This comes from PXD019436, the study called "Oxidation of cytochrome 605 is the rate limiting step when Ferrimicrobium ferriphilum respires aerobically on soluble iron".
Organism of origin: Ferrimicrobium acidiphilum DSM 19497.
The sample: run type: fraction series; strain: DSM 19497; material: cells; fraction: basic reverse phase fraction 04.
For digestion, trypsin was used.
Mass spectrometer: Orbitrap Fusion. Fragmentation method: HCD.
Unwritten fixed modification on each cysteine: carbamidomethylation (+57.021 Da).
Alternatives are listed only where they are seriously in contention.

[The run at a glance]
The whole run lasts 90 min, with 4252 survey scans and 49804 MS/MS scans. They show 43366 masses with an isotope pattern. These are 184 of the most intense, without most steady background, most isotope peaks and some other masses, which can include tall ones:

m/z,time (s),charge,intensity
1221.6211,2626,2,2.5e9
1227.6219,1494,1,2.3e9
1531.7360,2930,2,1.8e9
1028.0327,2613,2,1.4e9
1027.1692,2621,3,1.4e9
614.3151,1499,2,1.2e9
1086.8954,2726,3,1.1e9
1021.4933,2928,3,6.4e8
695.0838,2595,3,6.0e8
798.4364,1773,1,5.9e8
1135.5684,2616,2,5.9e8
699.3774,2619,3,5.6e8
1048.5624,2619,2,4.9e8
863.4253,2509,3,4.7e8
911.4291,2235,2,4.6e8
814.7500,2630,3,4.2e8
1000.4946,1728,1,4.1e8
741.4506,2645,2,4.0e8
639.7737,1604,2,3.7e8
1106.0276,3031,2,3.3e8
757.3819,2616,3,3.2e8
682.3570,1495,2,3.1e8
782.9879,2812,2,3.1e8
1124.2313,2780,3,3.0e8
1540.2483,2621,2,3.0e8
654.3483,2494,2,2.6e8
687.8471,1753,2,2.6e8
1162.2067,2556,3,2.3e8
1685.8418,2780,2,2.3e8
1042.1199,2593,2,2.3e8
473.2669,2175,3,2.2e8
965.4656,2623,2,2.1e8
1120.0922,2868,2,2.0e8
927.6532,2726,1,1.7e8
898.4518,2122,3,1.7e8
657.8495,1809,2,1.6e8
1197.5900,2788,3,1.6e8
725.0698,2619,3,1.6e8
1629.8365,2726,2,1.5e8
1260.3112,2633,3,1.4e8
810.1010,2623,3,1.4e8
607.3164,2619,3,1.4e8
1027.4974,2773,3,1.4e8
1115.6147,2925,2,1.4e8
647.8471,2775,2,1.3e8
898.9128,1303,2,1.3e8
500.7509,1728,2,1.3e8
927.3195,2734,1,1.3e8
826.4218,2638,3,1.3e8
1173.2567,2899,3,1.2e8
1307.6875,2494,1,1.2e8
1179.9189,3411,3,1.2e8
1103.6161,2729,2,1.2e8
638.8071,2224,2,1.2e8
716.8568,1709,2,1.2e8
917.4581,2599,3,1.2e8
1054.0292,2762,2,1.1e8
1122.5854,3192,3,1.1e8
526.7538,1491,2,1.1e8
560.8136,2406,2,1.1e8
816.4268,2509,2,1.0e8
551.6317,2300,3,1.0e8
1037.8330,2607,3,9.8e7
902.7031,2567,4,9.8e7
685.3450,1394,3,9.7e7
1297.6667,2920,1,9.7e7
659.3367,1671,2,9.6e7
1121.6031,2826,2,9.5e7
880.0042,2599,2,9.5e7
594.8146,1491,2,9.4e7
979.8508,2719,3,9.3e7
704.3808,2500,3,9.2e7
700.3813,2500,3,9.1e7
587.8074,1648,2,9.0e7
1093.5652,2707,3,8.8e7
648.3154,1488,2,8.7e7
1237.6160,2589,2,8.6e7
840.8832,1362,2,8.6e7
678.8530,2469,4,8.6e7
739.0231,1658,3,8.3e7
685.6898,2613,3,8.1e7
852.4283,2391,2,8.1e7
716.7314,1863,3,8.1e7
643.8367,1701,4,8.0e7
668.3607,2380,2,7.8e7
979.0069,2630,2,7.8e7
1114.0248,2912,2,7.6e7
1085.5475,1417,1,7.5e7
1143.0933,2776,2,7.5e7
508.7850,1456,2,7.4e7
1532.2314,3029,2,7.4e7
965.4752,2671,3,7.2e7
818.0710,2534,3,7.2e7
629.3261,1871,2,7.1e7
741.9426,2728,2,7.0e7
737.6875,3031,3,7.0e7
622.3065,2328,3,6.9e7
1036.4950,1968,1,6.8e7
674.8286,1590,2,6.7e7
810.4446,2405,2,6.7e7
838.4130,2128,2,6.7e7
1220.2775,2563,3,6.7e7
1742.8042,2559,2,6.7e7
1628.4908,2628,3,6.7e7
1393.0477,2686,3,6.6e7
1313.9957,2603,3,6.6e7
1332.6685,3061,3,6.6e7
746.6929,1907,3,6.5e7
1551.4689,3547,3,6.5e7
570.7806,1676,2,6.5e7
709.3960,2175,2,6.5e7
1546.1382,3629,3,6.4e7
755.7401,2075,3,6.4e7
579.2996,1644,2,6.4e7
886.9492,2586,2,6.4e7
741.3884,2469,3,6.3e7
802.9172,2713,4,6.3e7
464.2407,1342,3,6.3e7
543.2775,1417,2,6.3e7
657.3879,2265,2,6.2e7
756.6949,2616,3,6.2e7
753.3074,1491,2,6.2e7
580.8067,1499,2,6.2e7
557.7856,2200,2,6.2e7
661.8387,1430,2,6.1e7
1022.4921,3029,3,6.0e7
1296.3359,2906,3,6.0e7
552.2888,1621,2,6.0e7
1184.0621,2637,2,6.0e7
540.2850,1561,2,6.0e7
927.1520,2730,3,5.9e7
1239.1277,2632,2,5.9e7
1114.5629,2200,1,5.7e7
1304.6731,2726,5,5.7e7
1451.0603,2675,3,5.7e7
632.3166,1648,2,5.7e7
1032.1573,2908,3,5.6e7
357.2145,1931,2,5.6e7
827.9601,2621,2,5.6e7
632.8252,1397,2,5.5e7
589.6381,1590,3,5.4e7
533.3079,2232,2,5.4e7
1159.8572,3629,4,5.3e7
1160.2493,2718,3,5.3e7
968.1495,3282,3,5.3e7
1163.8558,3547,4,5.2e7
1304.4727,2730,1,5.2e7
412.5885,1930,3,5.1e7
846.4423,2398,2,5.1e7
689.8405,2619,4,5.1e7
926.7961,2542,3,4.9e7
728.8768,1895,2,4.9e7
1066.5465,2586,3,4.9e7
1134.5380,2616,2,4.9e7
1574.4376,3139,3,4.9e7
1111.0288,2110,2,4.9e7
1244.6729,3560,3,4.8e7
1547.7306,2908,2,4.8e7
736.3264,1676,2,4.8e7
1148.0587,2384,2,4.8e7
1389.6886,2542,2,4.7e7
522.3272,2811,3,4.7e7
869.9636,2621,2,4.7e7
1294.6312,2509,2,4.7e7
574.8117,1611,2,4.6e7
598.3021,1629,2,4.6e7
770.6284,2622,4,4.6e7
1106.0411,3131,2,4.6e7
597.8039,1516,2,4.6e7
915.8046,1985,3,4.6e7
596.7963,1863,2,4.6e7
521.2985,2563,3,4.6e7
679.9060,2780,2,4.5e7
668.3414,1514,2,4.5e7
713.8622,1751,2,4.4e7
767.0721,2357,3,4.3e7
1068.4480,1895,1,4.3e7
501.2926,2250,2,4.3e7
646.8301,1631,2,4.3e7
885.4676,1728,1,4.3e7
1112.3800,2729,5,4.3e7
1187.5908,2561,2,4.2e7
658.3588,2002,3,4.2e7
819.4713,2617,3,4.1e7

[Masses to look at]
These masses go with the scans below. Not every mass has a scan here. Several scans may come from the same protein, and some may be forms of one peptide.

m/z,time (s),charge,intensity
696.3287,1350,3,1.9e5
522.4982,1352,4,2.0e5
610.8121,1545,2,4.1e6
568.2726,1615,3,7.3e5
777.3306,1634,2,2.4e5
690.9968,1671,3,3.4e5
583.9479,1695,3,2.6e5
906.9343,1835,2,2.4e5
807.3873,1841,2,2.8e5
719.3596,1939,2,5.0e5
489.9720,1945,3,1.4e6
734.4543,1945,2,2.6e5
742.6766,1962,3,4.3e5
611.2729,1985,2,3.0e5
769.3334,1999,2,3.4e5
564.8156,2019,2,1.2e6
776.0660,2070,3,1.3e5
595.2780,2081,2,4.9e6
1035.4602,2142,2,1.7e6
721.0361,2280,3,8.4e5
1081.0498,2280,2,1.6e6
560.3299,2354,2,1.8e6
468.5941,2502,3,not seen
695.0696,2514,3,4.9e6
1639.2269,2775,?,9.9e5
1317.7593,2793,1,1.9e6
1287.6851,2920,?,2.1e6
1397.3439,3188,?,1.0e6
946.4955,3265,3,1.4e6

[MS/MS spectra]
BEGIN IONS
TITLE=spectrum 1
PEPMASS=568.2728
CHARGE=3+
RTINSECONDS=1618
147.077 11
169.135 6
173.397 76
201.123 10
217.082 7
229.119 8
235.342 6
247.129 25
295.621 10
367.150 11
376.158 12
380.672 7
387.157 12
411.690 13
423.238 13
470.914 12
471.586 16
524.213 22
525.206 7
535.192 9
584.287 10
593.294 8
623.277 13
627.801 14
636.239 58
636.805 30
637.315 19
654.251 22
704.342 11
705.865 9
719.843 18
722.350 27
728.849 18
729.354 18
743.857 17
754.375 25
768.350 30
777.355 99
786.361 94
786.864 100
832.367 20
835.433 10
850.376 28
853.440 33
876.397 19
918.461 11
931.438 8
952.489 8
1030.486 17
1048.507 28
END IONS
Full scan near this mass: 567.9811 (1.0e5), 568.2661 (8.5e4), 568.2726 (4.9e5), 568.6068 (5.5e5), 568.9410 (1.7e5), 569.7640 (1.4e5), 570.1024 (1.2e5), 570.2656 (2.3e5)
Annotated peaks:
y2-H2O+	229.119
y2+	247.129
b8-H2O++	367.150
b8++	376.158
int VVHS	423.238
b6-H2O+	535.192
b12-H2O++	584.287
b12++	593.294
b13-H2O++	627.801
b7-H2O+	636.239
b13++	636.805
b7+	654.251
b15-H2O++	719.843
b15++	728.849
b15++ isotope	729.354
y7+	754.375
b16-H2O++	777.355
b16++	786.361
b16++ isotope	786.864
b9-H2O+	832.367
y8-H2O+	835.433
b9+	850.376
y8+	853.440
b10-H2O+	931.438
b11-H2O+	1030.486
b11+	1048.507
Suggested sequence: EGGDHGTPVVVHSPSDL (prob. 0.99)
Source protein: Iron-sulfur cluster carrier protein (minD, A0A0D8FSW5)

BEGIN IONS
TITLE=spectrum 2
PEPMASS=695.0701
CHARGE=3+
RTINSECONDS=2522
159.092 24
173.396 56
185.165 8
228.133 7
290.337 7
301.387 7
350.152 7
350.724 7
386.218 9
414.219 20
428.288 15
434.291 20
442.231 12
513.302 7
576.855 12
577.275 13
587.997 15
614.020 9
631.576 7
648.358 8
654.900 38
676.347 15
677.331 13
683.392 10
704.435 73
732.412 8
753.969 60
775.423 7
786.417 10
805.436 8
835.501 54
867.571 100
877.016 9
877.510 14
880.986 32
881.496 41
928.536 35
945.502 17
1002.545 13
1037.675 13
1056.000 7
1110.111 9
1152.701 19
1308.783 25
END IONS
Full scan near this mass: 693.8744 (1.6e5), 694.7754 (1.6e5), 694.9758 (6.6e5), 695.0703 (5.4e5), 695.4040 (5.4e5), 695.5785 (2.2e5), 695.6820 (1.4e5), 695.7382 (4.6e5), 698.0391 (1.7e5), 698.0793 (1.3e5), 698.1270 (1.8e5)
Annotated peaks:
immonium W	159.092
b3+	228.133
int WY	350.152
a4+	386.218
b4+	414.219
y4+	428.288
y8++	434.291
y11++	576.855
b5+	577.275
y13++	654.900
b6+	676.347
y14++	704.435
y15++	753.969
b7+	775.423
y16++	835.501
y8+	867.571
y17++	928.536
y10+	1037.675
y11+	1152.701
y13+	1308.783
Suggested sequence: GGIWYVVGVN[+0.9840]GLPITKPLAK (prob. 0.90)
Source protein: Lipoprotein (FEAC_11300, A0A0D8FY41)

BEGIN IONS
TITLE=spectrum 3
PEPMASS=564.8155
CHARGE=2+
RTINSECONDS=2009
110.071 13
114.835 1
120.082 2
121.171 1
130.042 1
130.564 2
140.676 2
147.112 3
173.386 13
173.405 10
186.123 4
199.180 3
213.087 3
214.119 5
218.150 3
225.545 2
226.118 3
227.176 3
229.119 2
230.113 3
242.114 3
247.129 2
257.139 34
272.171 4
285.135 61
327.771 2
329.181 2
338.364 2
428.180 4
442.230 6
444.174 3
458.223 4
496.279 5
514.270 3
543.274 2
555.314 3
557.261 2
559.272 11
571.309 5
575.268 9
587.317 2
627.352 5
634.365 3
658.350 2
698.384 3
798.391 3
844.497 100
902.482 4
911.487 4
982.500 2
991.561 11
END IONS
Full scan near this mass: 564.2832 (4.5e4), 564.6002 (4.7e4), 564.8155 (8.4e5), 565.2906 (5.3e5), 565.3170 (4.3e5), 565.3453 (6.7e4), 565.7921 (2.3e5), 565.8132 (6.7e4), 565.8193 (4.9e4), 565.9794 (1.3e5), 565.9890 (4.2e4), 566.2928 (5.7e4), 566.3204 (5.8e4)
Annotated peaks:
immonium H	110.071
immonium F	120.082
y1+	147.112
y2+	218.150
a2+	257.139
b2+	285.135
y9++	496.279
int PLATM	514.270
int PLATML	627.352
y6+	634.365
b7+	798.391
y8+	844.497
b8+	911.487
b9+	982.500
y9+	991.561
Suggested sequence: HFPLATMLAK (prob. 0.99)
Source protein: Tyrosine--tRNA ligase (tyrS1, A0A0D8FRA5)

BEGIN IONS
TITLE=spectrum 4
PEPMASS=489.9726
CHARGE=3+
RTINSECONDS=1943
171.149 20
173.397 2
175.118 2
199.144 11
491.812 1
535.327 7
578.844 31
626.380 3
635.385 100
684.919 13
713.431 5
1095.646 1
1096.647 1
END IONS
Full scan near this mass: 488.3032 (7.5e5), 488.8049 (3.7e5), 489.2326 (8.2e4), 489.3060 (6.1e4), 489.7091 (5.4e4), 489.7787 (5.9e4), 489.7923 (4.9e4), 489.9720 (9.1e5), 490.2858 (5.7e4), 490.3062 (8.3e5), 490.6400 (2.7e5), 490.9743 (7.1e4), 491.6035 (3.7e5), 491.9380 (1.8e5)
Annotated peaks:
a2+	171.149
y1+	175.118
b2+	199.144
y9++	491.812
y10++	535.327
y11++	578.844
y12-H2O++	626.380
y12++	635.385
y13++	684.919
y7+	713.431
Suggested sequence: VVLSSLRPSALVAR (prob. 0.99)
Source protein: Uncharacterized protein (FEAC_02340, A0A0D8FYU1)

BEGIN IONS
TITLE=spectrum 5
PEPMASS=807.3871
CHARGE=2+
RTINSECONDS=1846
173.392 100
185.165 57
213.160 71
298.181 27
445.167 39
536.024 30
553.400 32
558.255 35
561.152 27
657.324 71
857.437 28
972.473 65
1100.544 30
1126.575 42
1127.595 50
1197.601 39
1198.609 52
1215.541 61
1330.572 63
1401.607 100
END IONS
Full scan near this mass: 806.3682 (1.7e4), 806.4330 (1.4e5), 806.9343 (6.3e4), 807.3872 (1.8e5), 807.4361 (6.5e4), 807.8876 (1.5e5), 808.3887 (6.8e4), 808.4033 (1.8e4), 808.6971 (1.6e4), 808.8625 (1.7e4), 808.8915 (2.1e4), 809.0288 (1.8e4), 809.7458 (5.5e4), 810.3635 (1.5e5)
Annotated peaks:
a2+	185.165
b2+	213.160
y4+	445.167
y5+	558.255
y6+	657.324
y8+	857.437
y9+	972.473
y12+	1215.541
y13+	1330.572
y14+	1401.607
Suggested sequence: VLADDGADTVVLDSSH (prob. 0.99)
Source protein: Ubiquinone/menaquinone biosynthesis C-methyltransferase UbiE (ubiE2, A0A0D8FUA6)

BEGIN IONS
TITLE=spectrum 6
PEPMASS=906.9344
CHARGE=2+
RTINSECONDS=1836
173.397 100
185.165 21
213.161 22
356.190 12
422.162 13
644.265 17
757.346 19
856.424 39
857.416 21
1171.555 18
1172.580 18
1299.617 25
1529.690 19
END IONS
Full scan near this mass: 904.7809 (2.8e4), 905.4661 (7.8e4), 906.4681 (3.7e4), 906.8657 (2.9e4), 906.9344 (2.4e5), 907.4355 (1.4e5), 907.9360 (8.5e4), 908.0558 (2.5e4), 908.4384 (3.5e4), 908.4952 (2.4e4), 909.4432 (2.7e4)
Compared with scan 5, this peptide measures about 199.09 Da heavier. Recurring here: scan 5's b2+. Moved by the same mass: scan 5's y4+ to 644.265 (y6+ here), y6+ to 856.424 (y8+ here), y9+ to 1171.555 (y11+ here), y13+ to 1529.690 (y15+ here).
Annotated peaks:
a2+	185.165
b2+	213.161
y6+	644.265
b8+	757.346
y8+	856.424
y17++	857.416
y11+	1171.555
y13+	1299.617
y15+	1529.690
Suggested sequence: VLADDGADTVVLDSSHAQ (prob. 0.90)
Source protein: Ubiquinone/menaquinone biosynthesis C-methyltransferase UbiE (ubiE2, A0A0D8FUA6)

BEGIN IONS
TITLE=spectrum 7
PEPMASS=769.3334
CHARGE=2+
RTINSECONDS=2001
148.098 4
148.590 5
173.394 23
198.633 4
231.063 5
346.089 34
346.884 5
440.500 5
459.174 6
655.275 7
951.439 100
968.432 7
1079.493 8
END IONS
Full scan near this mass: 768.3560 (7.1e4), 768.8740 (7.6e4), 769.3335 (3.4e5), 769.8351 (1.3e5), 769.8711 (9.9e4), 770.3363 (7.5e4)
Annotated peaks:
b2+	231.063
b3+	346.089
b4+	459.174
y8+	951.439
y9+	1079.493
Suggested sequence: DDDLQPAQSMFDR (prob. 0.90)
Source protein: Uncharacterized protein (FEAC_28840, A0A0D8FQH0)

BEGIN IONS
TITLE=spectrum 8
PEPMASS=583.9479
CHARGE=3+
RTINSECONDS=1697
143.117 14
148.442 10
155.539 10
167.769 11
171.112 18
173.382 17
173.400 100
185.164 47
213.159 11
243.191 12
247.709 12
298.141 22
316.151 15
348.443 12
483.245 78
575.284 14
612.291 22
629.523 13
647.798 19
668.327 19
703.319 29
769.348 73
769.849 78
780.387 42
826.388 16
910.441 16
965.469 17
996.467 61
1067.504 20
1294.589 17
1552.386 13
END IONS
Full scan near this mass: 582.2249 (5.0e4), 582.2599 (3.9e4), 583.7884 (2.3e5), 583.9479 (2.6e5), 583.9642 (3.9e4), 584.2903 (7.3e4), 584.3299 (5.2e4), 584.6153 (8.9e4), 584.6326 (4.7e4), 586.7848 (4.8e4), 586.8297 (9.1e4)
Annotated peaks:
a2+	185.164
b2+	213.159
y10++	612.291
y11++	647.798
b12++	703.319
y13++	769.348
y13++ isotope	769.849
y11+	1294.589
Suggested sequence: VIDQADFN[+0.9840]DEEKLGR (prob. 0.50)
Source protein: site-specific DNA-methyltransferase (adenine-specific) (hsdM, A0A0D8FU30), if the peptide is right

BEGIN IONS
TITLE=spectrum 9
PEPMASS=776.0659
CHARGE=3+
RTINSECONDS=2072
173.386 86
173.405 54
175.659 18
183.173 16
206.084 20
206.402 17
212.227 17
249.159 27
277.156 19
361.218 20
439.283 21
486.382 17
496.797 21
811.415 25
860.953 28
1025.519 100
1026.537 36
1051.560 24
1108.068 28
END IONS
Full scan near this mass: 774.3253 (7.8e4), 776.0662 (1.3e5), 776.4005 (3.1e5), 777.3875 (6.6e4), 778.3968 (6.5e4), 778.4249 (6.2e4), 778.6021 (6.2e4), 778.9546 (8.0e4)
Annotated peaks:
a2+	249.159
b2+	277.156
y15++	811.415
y16++	860.953
y19++	1025.519
y10+	1051.560
Suggested sequence: IYSNQVEVGWVSSGGYSPLRK (prob. 0.60)
Source protein: aminomethyltransferase (gcvT, A0A0D8FXL8), if the peptide is right

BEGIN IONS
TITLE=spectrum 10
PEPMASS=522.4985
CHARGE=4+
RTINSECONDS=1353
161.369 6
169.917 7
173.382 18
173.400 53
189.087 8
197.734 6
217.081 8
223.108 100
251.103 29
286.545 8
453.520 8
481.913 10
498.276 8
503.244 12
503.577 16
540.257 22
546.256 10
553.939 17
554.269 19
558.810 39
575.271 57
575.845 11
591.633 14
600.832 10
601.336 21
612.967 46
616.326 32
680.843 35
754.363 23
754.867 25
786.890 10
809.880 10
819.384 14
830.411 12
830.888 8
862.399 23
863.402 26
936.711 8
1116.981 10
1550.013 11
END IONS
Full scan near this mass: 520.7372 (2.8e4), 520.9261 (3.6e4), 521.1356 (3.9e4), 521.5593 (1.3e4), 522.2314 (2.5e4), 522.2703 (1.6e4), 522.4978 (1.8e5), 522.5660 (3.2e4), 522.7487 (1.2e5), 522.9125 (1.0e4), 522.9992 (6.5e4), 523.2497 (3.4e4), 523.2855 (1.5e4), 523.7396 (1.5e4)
Annotated peaks:
int SE-CO	189.087
int SE	217.081
a2+	223.108
b2+	251.103
y12+++	503.244
y12+++ isotope	503.577
y13+++	546.256
y9++	558.810
y14+++	575.271
y15+++	612.967
y10++	616.326
y11++	680.843
y12++	754.363
y12++ isotope	754.867
y13-H2O++	809.880
y14++	862.399
Suggested sequence: SYISEM[+15.9949]EN[+0.9840]GKETEQLRR (prob. 0.90)
Source protein: Antitoxin HipB (hipB, A0A0D8FTC1)

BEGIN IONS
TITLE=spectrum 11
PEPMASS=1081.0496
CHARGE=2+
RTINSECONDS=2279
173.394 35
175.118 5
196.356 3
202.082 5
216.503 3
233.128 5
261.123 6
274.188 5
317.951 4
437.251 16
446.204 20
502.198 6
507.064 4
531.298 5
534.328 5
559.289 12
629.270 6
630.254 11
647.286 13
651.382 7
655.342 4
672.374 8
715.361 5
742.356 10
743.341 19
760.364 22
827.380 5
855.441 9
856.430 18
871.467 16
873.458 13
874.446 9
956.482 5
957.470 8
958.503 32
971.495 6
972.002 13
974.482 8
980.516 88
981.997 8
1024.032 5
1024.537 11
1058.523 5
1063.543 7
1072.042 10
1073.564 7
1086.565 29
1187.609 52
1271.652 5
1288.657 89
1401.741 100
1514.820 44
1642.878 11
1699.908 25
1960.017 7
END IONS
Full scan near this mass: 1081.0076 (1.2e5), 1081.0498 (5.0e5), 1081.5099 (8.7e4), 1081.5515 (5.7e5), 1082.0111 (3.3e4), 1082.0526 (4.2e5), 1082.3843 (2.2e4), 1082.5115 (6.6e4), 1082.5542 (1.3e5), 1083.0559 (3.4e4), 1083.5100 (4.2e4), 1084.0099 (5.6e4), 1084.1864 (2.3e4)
Annotated peaks:
y1+	175.118
b2+	202.082
int PY-CO	233.128
int PY	261.123
y2+	274.188
y3+	437.251
int PYGQ	446.204
b5-NH3+	502.198
int PYGQI	559.289
b6-H2O+	629.270
b6-NH3+	630.254
b6+	647.286
y5+	651.382
int PYGQIL	672.374
b7-H2O+	742.356
b7-NH3+	743.341
b7+	760.364
b8-H2O+	855.441
b8-NH3+	856.430
y7+	871.467
b8+	873.458
b9-H2O+	956.482
b9-NH3+	957.470
y8+	958.503
y17-NH3++	972.002
y17++	980.516
y18++	1024.032
y18++ isotope	1024.537
b10-NH3+	1058.523
parent-H2O++	1072.042
y9+	1086.565
y10+	1187.609
y11+	1288.657
y12+	1401.741
y13+	1514.820
y14+	1642.878
y15+	1699.908
y17+	1960.017
Suggested sequence: NSPYGQILTTQSGYTLYVR (prob. 0.99)
Source protein: Lipoprotein (FEAC_11300, A0A0D8FY41)

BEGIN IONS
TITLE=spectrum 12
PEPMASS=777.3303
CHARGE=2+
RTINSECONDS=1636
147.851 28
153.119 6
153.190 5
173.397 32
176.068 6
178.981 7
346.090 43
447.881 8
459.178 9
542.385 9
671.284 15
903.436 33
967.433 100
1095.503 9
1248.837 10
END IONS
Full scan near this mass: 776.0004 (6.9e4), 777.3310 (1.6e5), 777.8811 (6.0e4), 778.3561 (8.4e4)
Compared with scan 7, the neutral mass is about 15.99 Da heavier. Shared peaks include that scan's b3+ and b4+. Moved by the same mass: that scan's y8+ to 967.433, y9+ to 1095.503.
Annotated peaks:
b3+	346.090
b4+	459.178
y5+	671.284
y8-CH4SO+	903.436
y8+	967.433
y9+	1095.503
Suggested sequence: DDDLQPAQSM[+15.9949]FDR (prob. 0.90)
Source protein: Uncharacterized protein (FEAC_28840, A0A0D8FQH0)

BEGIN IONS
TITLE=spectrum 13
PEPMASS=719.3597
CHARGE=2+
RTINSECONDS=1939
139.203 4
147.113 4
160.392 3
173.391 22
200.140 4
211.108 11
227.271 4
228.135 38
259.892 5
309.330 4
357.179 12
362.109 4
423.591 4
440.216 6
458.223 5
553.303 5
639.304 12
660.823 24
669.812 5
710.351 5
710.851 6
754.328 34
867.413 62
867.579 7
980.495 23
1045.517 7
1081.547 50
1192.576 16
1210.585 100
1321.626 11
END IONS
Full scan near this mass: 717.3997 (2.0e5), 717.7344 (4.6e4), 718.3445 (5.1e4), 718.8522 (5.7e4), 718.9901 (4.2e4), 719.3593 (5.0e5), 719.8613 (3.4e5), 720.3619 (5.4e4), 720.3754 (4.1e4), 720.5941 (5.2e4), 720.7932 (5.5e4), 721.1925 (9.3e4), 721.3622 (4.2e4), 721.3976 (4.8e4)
Annotated peaks:
y1+	147.113
a2+	200.140
b2-NH3+	211.108
b2+	228.135
b3+	357.179
b4-H2O+	440.216
b4+	458.223
b5-H2O+	553.303
y5+	639.304
y11-H2O++	660.823
parent-H2O++	710.351
parent-NH3++	710.851
y6+	754.328
y7+	867.413
y8+	980.495
y9+	1081.547
y10-H2O+	1192.576
y10+	1210.585
y11-NH3+	1321.626
Suggested sequence: VQQ[+0.9840]TILDSEEFK (prob. 0.99)
Source protein: site-specific DNA-methyltransferase (adenine-specific) (hsdM, A0A0D8FU30)

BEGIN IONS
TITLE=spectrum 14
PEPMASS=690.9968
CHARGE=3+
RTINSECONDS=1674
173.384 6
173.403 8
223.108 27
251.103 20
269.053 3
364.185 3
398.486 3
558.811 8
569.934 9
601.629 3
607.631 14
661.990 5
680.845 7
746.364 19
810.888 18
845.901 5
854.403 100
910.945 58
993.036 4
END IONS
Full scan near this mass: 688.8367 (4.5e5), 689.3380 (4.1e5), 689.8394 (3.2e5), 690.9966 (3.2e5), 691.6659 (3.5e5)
Against scan 10, the neutral mass is about 16.00 Da lighter. Shared peaks include that scan's b2+, y9++ and y11++. Shifted by that mass, divided by the ion's charge: that scan's y12++ to 746.364, y14++ to 854.403, y14+++ to 569.934, y15+++ to 607.631.
Annotated peaks:
a2+	223.108
b2+	251.103
b3+	364.185
y9++	558.811
y14+++	569.934
y15+++	607.631
y16+++	661.990
y11++	680.845
y12++	746.364
y13++	810.888
y14++	854.403
y15++	910.945
Suggested sequence: SYISEMEN[+0.9840]GKETEQLRR (prob. 0.85)
Source protein: Antitoxin HipB (hipB, A0A0D8FTC1)

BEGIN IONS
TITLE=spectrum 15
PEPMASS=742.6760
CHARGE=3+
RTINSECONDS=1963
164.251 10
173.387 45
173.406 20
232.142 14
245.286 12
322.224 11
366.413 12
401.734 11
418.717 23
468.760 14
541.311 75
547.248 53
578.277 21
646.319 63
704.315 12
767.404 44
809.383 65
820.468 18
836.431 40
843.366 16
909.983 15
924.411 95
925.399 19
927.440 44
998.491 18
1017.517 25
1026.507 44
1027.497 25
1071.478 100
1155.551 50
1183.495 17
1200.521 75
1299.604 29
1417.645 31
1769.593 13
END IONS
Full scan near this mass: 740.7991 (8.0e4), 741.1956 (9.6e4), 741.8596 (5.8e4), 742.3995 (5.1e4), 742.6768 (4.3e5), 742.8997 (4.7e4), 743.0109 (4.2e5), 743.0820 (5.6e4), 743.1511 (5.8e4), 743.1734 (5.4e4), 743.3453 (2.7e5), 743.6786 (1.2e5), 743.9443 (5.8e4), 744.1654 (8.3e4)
Annotated peaks:
y2+	232.142
b5+	541.311
y5+	547.248
b10++	578.277
y6+	646.319
b7+	767.404
y7+	809.383
y14++	843.366
y8+	924.411
b8+	927.440
b9+	1026.507
y9+	1071.478
b10+	1155.551
y10-NH3+	1183.495
y10+	1200.521
b12+	1417.645
Suggested sequence: RAIAEPECVEFDYVDAEGR (prob. 0.99)
Source protein: WYL domain-containing protein (FEAC_01730, A0A0D8FYD0)

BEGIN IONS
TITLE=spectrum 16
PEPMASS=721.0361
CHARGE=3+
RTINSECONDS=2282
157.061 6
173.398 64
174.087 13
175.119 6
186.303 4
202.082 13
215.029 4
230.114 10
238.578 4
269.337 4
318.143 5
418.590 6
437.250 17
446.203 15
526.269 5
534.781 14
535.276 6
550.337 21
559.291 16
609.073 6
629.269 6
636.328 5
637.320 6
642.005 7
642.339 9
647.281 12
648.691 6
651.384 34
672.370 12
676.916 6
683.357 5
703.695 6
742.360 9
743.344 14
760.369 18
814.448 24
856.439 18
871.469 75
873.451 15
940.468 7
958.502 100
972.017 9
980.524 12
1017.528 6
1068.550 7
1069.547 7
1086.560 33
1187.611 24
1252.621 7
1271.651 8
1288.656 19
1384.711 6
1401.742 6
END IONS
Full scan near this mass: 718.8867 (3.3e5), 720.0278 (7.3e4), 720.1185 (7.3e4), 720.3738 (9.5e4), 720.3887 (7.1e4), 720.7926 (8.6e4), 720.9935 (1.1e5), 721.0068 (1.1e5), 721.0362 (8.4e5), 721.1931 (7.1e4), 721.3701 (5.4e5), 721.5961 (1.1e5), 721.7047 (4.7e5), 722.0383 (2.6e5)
The same neutral mass as scan 11, at another charge and at about the same time. Shared peaks include scan 11's y5+, y7+, y8+, y9+, y10+, y11+, y12+ and y17++.
Annotated peaks:
a2+	174.087
y1+	175.119
b2+	202.082
int TQ	230.114
int PYG	318.143
y3+	437.250
int PYGQ	446.203
y9-H2O++	534.781
y9-NH3++	535.276
y4+	550.337
int PYGQI	559.291
b6-H2O+	629.269
b6+	647.281
y5+	651.384
int PYGQIL	672.370
b7-H2O+	742.360
b7-NH3+	743.344
b7+	760.369
y6+	814.448
y7+	871.469
b8+	873.451
y8+	958.502
y17++	980.524
y9-H2O+	1068.550
y9-H2O+ isotope	1069.547
y9+	1086.560
y10+	1187.611
y11+	1288.656
y12-NH3+	1384.711
y12+	1401.742
Suggested sequence: NSPYGQILTTQSGYTLYVR (prob. 0.99)
Source protein: Lipoprotein (FEAC_11300, A0A0D8FY41)

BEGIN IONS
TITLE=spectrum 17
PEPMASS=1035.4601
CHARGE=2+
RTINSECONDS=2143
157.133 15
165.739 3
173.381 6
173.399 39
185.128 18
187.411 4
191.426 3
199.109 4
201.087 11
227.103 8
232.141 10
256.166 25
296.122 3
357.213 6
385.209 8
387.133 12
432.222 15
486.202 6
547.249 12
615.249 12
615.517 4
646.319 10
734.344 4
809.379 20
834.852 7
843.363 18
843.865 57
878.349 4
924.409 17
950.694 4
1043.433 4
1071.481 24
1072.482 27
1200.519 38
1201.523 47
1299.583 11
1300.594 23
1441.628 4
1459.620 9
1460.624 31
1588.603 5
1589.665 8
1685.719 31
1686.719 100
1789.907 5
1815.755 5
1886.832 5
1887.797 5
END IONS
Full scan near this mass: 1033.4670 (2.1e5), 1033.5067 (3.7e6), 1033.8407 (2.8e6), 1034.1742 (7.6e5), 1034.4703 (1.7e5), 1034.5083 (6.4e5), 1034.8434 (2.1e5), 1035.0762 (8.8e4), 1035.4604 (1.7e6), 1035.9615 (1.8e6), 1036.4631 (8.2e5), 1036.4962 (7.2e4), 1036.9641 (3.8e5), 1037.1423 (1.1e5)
Compared with scan 15, this peptide measures about 156.10 Da lighter. The peaks in common include that scan's y2+, y5+, y6+, y7+, y8+, y9+, y10+ and y14++. Moved by the same mass: scan 15's b5+ to 385.209 (b4+ here).
Annotated peaks:
a2+	157.133
b2+	185.128
y2+	232.141
b3+	256.166
a4+	357.213
b4+	385.209
int PEC	387.133
y4+	432.222
int PECV	486.202
y5+	547.249
int PECVE	615.249
y6+	646.319
y7+	809.379
y14-NH3++	834.852
y14++	843.363
y8+	924.409
y9+	1071.481
y9+ isotope	1072.482
y10+	1200.519
y10+ isotope	1201.523
y11+	1299.583
y12+	1459.620
y14+	1685.719
Suggested sequence: AIAEPECVEFDYVDAEGR (prob. 0.99)
Source protein: WYL domain-containing protein (FEAC_01730, A0A0D8FYD0)

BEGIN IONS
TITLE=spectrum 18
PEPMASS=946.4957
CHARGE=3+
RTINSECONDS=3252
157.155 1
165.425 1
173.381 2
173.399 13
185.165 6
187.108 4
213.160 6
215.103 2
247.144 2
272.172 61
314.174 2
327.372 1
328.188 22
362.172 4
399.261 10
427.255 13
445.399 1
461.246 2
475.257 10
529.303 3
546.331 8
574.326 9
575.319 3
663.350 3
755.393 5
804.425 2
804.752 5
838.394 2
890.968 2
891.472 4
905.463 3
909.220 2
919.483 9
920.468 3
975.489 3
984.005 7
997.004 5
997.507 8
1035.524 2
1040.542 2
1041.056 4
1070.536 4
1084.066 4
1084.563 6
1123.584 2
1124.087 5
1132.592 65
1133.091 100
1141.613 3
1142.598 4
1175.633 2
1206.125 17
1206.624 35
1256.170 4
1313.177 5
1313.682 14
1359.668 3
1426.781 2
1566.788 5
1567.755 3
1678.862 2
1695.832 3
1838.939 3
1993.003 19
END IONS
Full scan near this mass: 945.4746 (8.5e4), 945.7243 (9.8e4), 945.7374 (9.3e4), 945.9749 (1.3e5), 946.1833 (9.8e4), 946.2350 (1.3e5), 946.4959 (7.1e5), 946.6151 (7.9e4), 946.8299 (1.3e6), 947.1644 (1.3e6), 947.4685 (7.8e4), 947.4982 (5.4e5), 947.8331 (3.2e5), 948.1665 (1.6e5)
Annotated peaks:
a2+	185.165
int VD-CO	187.108
b2+	213.160
int VD	215.103
int VF	247.144
y2+	272.172
int VDV	314.174
b3+	328.188
int DVF	362.172
a4+	399.261
b4+	427.255
a5+	546.331
b5+	574.326
y5+	663.350
y15++	890.968
y15++ isotope	891.472
y7+	905.463
y16++	919.483
y17-NH3++	975.489
y17++	984.005
y18++	1040.542
y19++	1084.066
y19++ isotope	1084.563
y9-H2O+	1123.584
y20-NH3++	1124.087
y20++	1132.592
y20++ isotope	1133.091
y9+	1141.613
y21++	1206.125
y21++ isotope	1206.624
y23++	1313.177
y11+	1313.682
y12+	1426.781
b16-H2O+	1678.862
Suggested sequence: LVDVFPSLEGPEQITAHVLEYLDPR (prob. 0.99)
Source protein: L-glutamate gamma-semialdehyde dehydrogenase (rocA2, A0A0D8FUP3)

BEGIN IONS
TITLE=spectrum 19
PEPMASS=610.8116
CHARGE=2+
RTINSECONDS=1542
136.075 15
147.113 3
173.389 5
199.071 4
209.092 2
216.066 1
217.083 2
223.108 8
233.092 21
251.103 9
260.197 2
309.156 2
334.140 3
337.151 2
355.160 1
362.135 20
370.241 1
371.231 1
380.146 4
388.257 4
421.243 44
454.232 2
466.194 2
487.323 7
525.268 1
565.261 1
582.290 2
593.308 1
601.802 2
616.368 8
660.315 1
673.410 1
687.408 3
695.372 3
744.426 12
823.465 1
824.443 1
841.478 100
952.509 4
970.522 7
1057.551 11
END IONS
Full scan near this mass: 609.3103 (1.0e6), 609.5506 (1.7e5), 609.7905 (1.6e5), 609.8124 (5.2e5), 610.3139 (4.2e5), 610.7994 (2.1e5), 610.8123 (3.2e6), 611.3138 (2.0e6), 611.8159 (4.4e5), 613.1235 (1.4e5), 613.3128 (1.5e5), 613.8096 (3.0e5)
Annotated peaks:
immonium Y	136.075
y1+	147.113
int SE-H2O	199.071
int SE	217.083
a2+	223.108
b2-H2O+	233.092
b2+	251.103
y2+	260.197
int EPGA	355.160
b3-H2O+	362.135
y3-NH3+	371.231
b3+	380.146
y3+	388.257
y8++	421.243
int PGAEV	454.232
y4+	487.323
int PGAEVQ	582.290
parent-H2O++	601.802
y5+	616.368
y6+	687.408
y7+	744.426
y8-H2O+	823.465
y8+	841.478
y9-H2O+	952.509
y9+	970.522
y10+	1057.551
Suggested sequence: YSEPGAEVQLK (prob. 0.99)
Source protein: Sensor-like histidine kinase SenX3 (senX3, A0A0D8FR34)

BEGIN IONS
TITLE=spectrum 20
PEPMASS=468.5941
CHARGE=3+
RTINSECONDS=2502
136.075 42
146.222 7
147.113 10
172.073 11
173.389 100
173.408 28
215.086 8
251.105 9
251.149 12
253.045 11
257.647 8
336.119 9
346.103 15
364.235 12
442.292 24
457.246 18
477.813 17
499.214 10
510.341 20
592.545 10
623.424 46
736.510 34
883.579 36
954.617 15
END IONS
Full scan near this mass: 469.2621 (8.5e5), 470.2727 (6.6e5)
Annotated peaks:
immonium Y	136.075
y1+	147.113
b2+	172.073
int LH	251.149
int GDY	336.119
int LLH	364.235
y7++	442.292
y8++	477.813
y4+	510.341
y5+	623.424
y6+	736.510
y7+	883.579
y8+	954.617
Suggested sequence: NGDYAFLLHILK (prob. 0.99)
Source protein: site-specific DNA-methyltransferase (adenine-specific) (hsdM, A0A0D8FU30)

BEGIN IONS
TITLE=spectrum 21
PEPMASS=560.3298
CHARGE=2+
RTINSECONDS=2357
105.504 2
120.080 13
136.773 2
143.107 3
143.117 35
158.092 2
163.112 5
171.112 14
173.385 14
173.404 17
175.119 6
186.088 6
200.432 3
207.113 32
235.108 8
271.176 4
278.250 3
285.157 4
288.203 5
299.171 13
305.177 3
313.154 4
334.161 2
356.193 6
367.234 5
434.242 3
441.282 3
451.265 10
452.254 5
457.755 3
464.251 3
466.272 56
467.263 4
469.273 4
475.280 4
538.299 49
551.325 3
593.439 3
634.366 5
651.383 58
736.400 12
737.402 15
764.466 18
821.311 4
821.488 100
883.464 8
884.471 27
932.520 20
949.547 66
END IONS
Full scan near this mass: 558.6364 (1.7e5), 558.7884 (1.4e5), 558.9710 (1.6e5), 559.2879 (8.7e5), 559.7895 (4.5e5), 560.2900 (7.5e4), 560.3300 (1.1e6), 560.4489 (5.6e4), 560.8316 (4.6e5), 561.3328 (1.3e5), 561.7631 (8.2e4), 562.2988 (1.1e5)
Annotated peaks:
a2+	143.117
y1-NH3+	158.092
b2+	171.112
y1+	175.119
int QG	186.088
a3+	271.176
int VQG	285.157
y2+	288.203
b3+	299.171
b4+	356.193
y3-NH3+	434.242
a5+	441.282
y3+	451.265
b5-NH3+	452.254
y8-H2O++	466.272
b5+	469.273
y8++	475.280
y4+	538.299
parent-H2O++	551.325
y5+	651.383
y6+	764.466
y7+	821.488
y8-NH3+	932.520
y8+	949.547
Suggested sequence: AVQGLLSYLR (prob. 0.99)
Source protein: WYL domain-containing protein (FEAC_01730, A0A0D8FYD0)

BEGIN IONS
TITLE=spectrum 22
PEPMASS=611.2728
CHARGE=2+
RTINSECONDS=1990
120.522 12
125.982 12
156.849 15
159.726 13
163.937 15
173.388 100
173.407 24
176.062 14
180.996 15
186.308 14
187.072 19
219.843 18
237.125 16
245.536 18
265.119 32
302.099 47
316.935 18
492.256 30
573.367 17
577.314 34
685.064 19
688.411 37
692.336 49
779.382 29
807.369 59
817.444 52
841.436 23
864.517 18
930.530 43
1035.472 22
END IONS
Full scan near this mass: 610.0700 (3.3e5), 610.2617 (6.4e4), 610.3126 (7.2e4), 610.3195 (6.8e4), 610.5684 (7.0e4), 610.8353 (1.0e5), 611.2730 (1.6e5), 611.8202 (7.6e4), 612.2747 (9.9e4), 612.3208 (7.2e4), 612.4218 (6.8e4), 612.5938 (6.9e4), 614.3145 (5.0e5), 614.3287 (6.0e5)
Annotated peaks:
b2+	187.072
b3+	302.099
y4+	577.314
y5+	692.336
y6+	807.369
y8+	1035.472
Suggested sequence: ADDLDDAIW[+31.9898]R (prob. 0.85)
Source protein: L-glutamate gamma-semialdehyde dehydrogenase (rocA2, A0A0D8FUP3)

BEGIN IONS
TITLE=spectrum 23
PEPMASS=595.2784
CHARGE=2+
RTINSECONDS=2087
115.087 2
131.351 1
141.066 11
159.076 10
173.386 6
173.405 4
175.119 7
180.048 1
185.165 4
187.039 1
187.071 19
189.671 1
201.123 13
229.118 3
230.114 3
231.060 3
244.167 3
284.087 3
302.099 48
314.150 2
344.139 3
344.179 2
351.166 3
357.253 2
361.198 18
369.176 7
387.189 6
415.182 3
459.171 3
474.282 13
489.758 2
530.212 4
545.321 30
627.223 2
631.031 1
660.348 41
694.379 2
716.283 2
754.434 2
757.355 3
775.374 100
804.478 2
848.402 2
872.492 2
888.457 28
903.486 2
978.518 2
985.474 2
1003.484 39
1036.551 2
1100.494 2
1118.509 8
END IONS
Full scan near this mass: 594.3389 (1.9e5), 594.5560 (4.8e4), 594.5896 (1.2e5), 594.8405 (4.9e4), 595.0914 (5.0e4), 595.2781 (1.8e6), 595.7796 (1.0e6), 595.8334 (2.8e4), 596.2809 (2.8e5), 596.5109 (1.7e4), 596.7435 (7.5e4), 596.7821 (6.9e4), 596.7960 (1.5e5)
Relative to scan 22, this peptide measures about 31.99 Da lighter. Recurring here: that scan's b2+ and b3+. Shifted by that mass: scan 22's y4+ to 545.321, y5+ to 660.348, y6+ to 775.374, y8+ to 1003.484.
Annotated peaks:
a2+	159.076
y1+	175.119
b2+	187.071
int DL-CO	201.123
int DL	229.118
int DD	231.060
b3-H2O+	284.087
b3+	302.099
y2+	361.198
a4+	387.189
b4+	415.182
int DDLD	459.171
y3+	474.282
b5+	530.212
y4+	545.321
b6-H2O+	627.223
y5+	660.348
y6-H2O+	757.355
y6+	775.374
y7+	888.457
y8-H2O+	985.474
y8+	1003.484
y9-H2O+	1100.494
y9+	1118.509
Suggested sequence: ADDLDDAIWR (prob. 0.99)
Source protein: L-glutamate gamma-semialdehyde dehydrogenase (rocA2, A0A0D8FUP3)

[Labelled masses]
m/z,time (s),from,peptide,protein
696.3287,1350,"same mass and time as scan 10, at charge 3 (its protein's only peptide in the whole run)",SYISEM[+15.9949]EN[+0.9840]GKETEQLRR,hipB (rests on one peptide)
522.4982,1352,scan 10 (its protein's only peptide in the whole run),SYISEM[+15.9949]EN[+0.9840]GKETEQLRR,hipB (rests on one peptide)
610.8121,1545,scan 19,YSEPGAEVQLK,senX3
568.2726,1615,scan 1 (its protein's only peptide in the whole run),EGGDHGTPVVVHSPSDL,minD (rests on one peptide)
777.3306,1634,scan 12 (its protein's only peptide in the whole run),DDDLQPAQSM[+15.9949]FDR,Uncharacterized protein (A0A0D8FQH0) (rests on one peptide)
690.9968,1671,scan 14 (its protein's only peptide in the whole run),SYISEMEN[+0.9840]GKETEQLRR,hipB (rests on one peptide)
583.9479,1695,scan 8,VIDQADFN[+0.9840]DEEKLGR (uncertain),"hsdM, if the peptide is right"
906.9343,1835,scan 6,VLADDGADTVVLDSSHAQ,ubiE2
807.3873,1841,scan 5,VLADDGADTVVLDSSH,ubiE2
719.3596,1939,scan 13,VQQ[+0.9840]TILDSEEFK,hsdM
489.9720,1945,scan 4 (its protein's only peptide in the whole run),VVLSSLRPSALVAR,Uncharacterized protein (A0A0D8FYU1) (rests on one peptide)
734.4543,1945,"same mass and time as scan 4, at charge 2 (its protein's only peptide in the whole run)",VVLSSLRPSALVAR,Uncharacterized protein (A0A0D8FYU1) (rests on one peptide)
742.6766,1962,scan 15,RAIAEPECVEFDYVDAEGR,WYL domain-containing protein (A0A0D8FYD0)
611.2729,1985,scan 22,ADDLDDAIW[+31.9898]R,rocA2
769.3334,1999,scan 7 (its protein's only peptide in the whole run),DDDLQPAQSMFDR,Uncharacterized protein (A0A0D8FQH0) (rests on one peptide)
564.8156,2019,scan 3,HFPLATMLAK,tyrS1
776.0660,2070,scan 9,IYSNQVEVGWVSSGGYSPLRK (uncertain),"gcvT, if the peptide is right"
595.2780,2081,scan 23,ADDLDDAIWR,rocA2
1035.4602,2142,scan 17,AIAEPECVEFDYVDAEGR,WYL domain-containing protein (A0A0D8FYD0)
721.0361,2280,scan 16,NSPYGQILTTQSGYTLYVR,Lipoprotein (A0A0D8FY41)
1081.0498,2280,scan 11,NSPYGQILTTQSGYTLYVR,Lipoprotein (A0A0D8FY41)
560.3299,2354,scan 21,AVQGLLSYLR,WYL domain-containing protein (A0A0D8FYD0)
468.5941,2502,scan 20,NGDYAFLLHILK,hsdM
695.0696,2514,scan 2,GGIWYVVGVN[+0.9840]GLPITKPLAK,Lipoprotein (A0A0D8FY41)
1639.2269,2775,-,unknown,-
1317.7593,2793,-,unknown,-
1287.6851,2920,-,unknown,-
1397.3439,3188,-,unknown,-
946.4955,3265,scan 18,LVDVFPSLEGPEQITAHVLEYLDPR,rocA2

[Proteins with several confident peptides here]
- Scans 2, 11 and 16: 2 peptides of Lipoprotein (FEAC_11300, A0A0D8FY41). These scans cover residues 100-118 and 193-212 of its 218 residues.
- Scans 5 and 6: 2 peptides of Ubiquinone/menaquinone biosynthesis C-methyltransferase UbiE (ubiE2, A0A0D8FUA6). These scans cover residues 70-87 of its 251 residues.
- Scans 13 and 20: 2 peptides of site-specific DNA-methyltransferase (adenine-specific) (hsdM, A0A0D8FU30). These scans cover residues 291-302 and 494-505 of its 810 residues. Scan 8 may belong here too.
- Scans 15, 17 and 21: 3 peptides of WYL domain-containing protein (FEAC_01730, A0A0D8FYD0). These scans cover residues 361-370 and 500-518 of its 675 residues.
- Scans 18, 22 and 23: 2 peptides of L-glutamate gamma-semialdehyde dehydrogenase (rocA2, A0A0D8FUP3). These scans cover residues 59-83 and 885-894 of its 984 residues.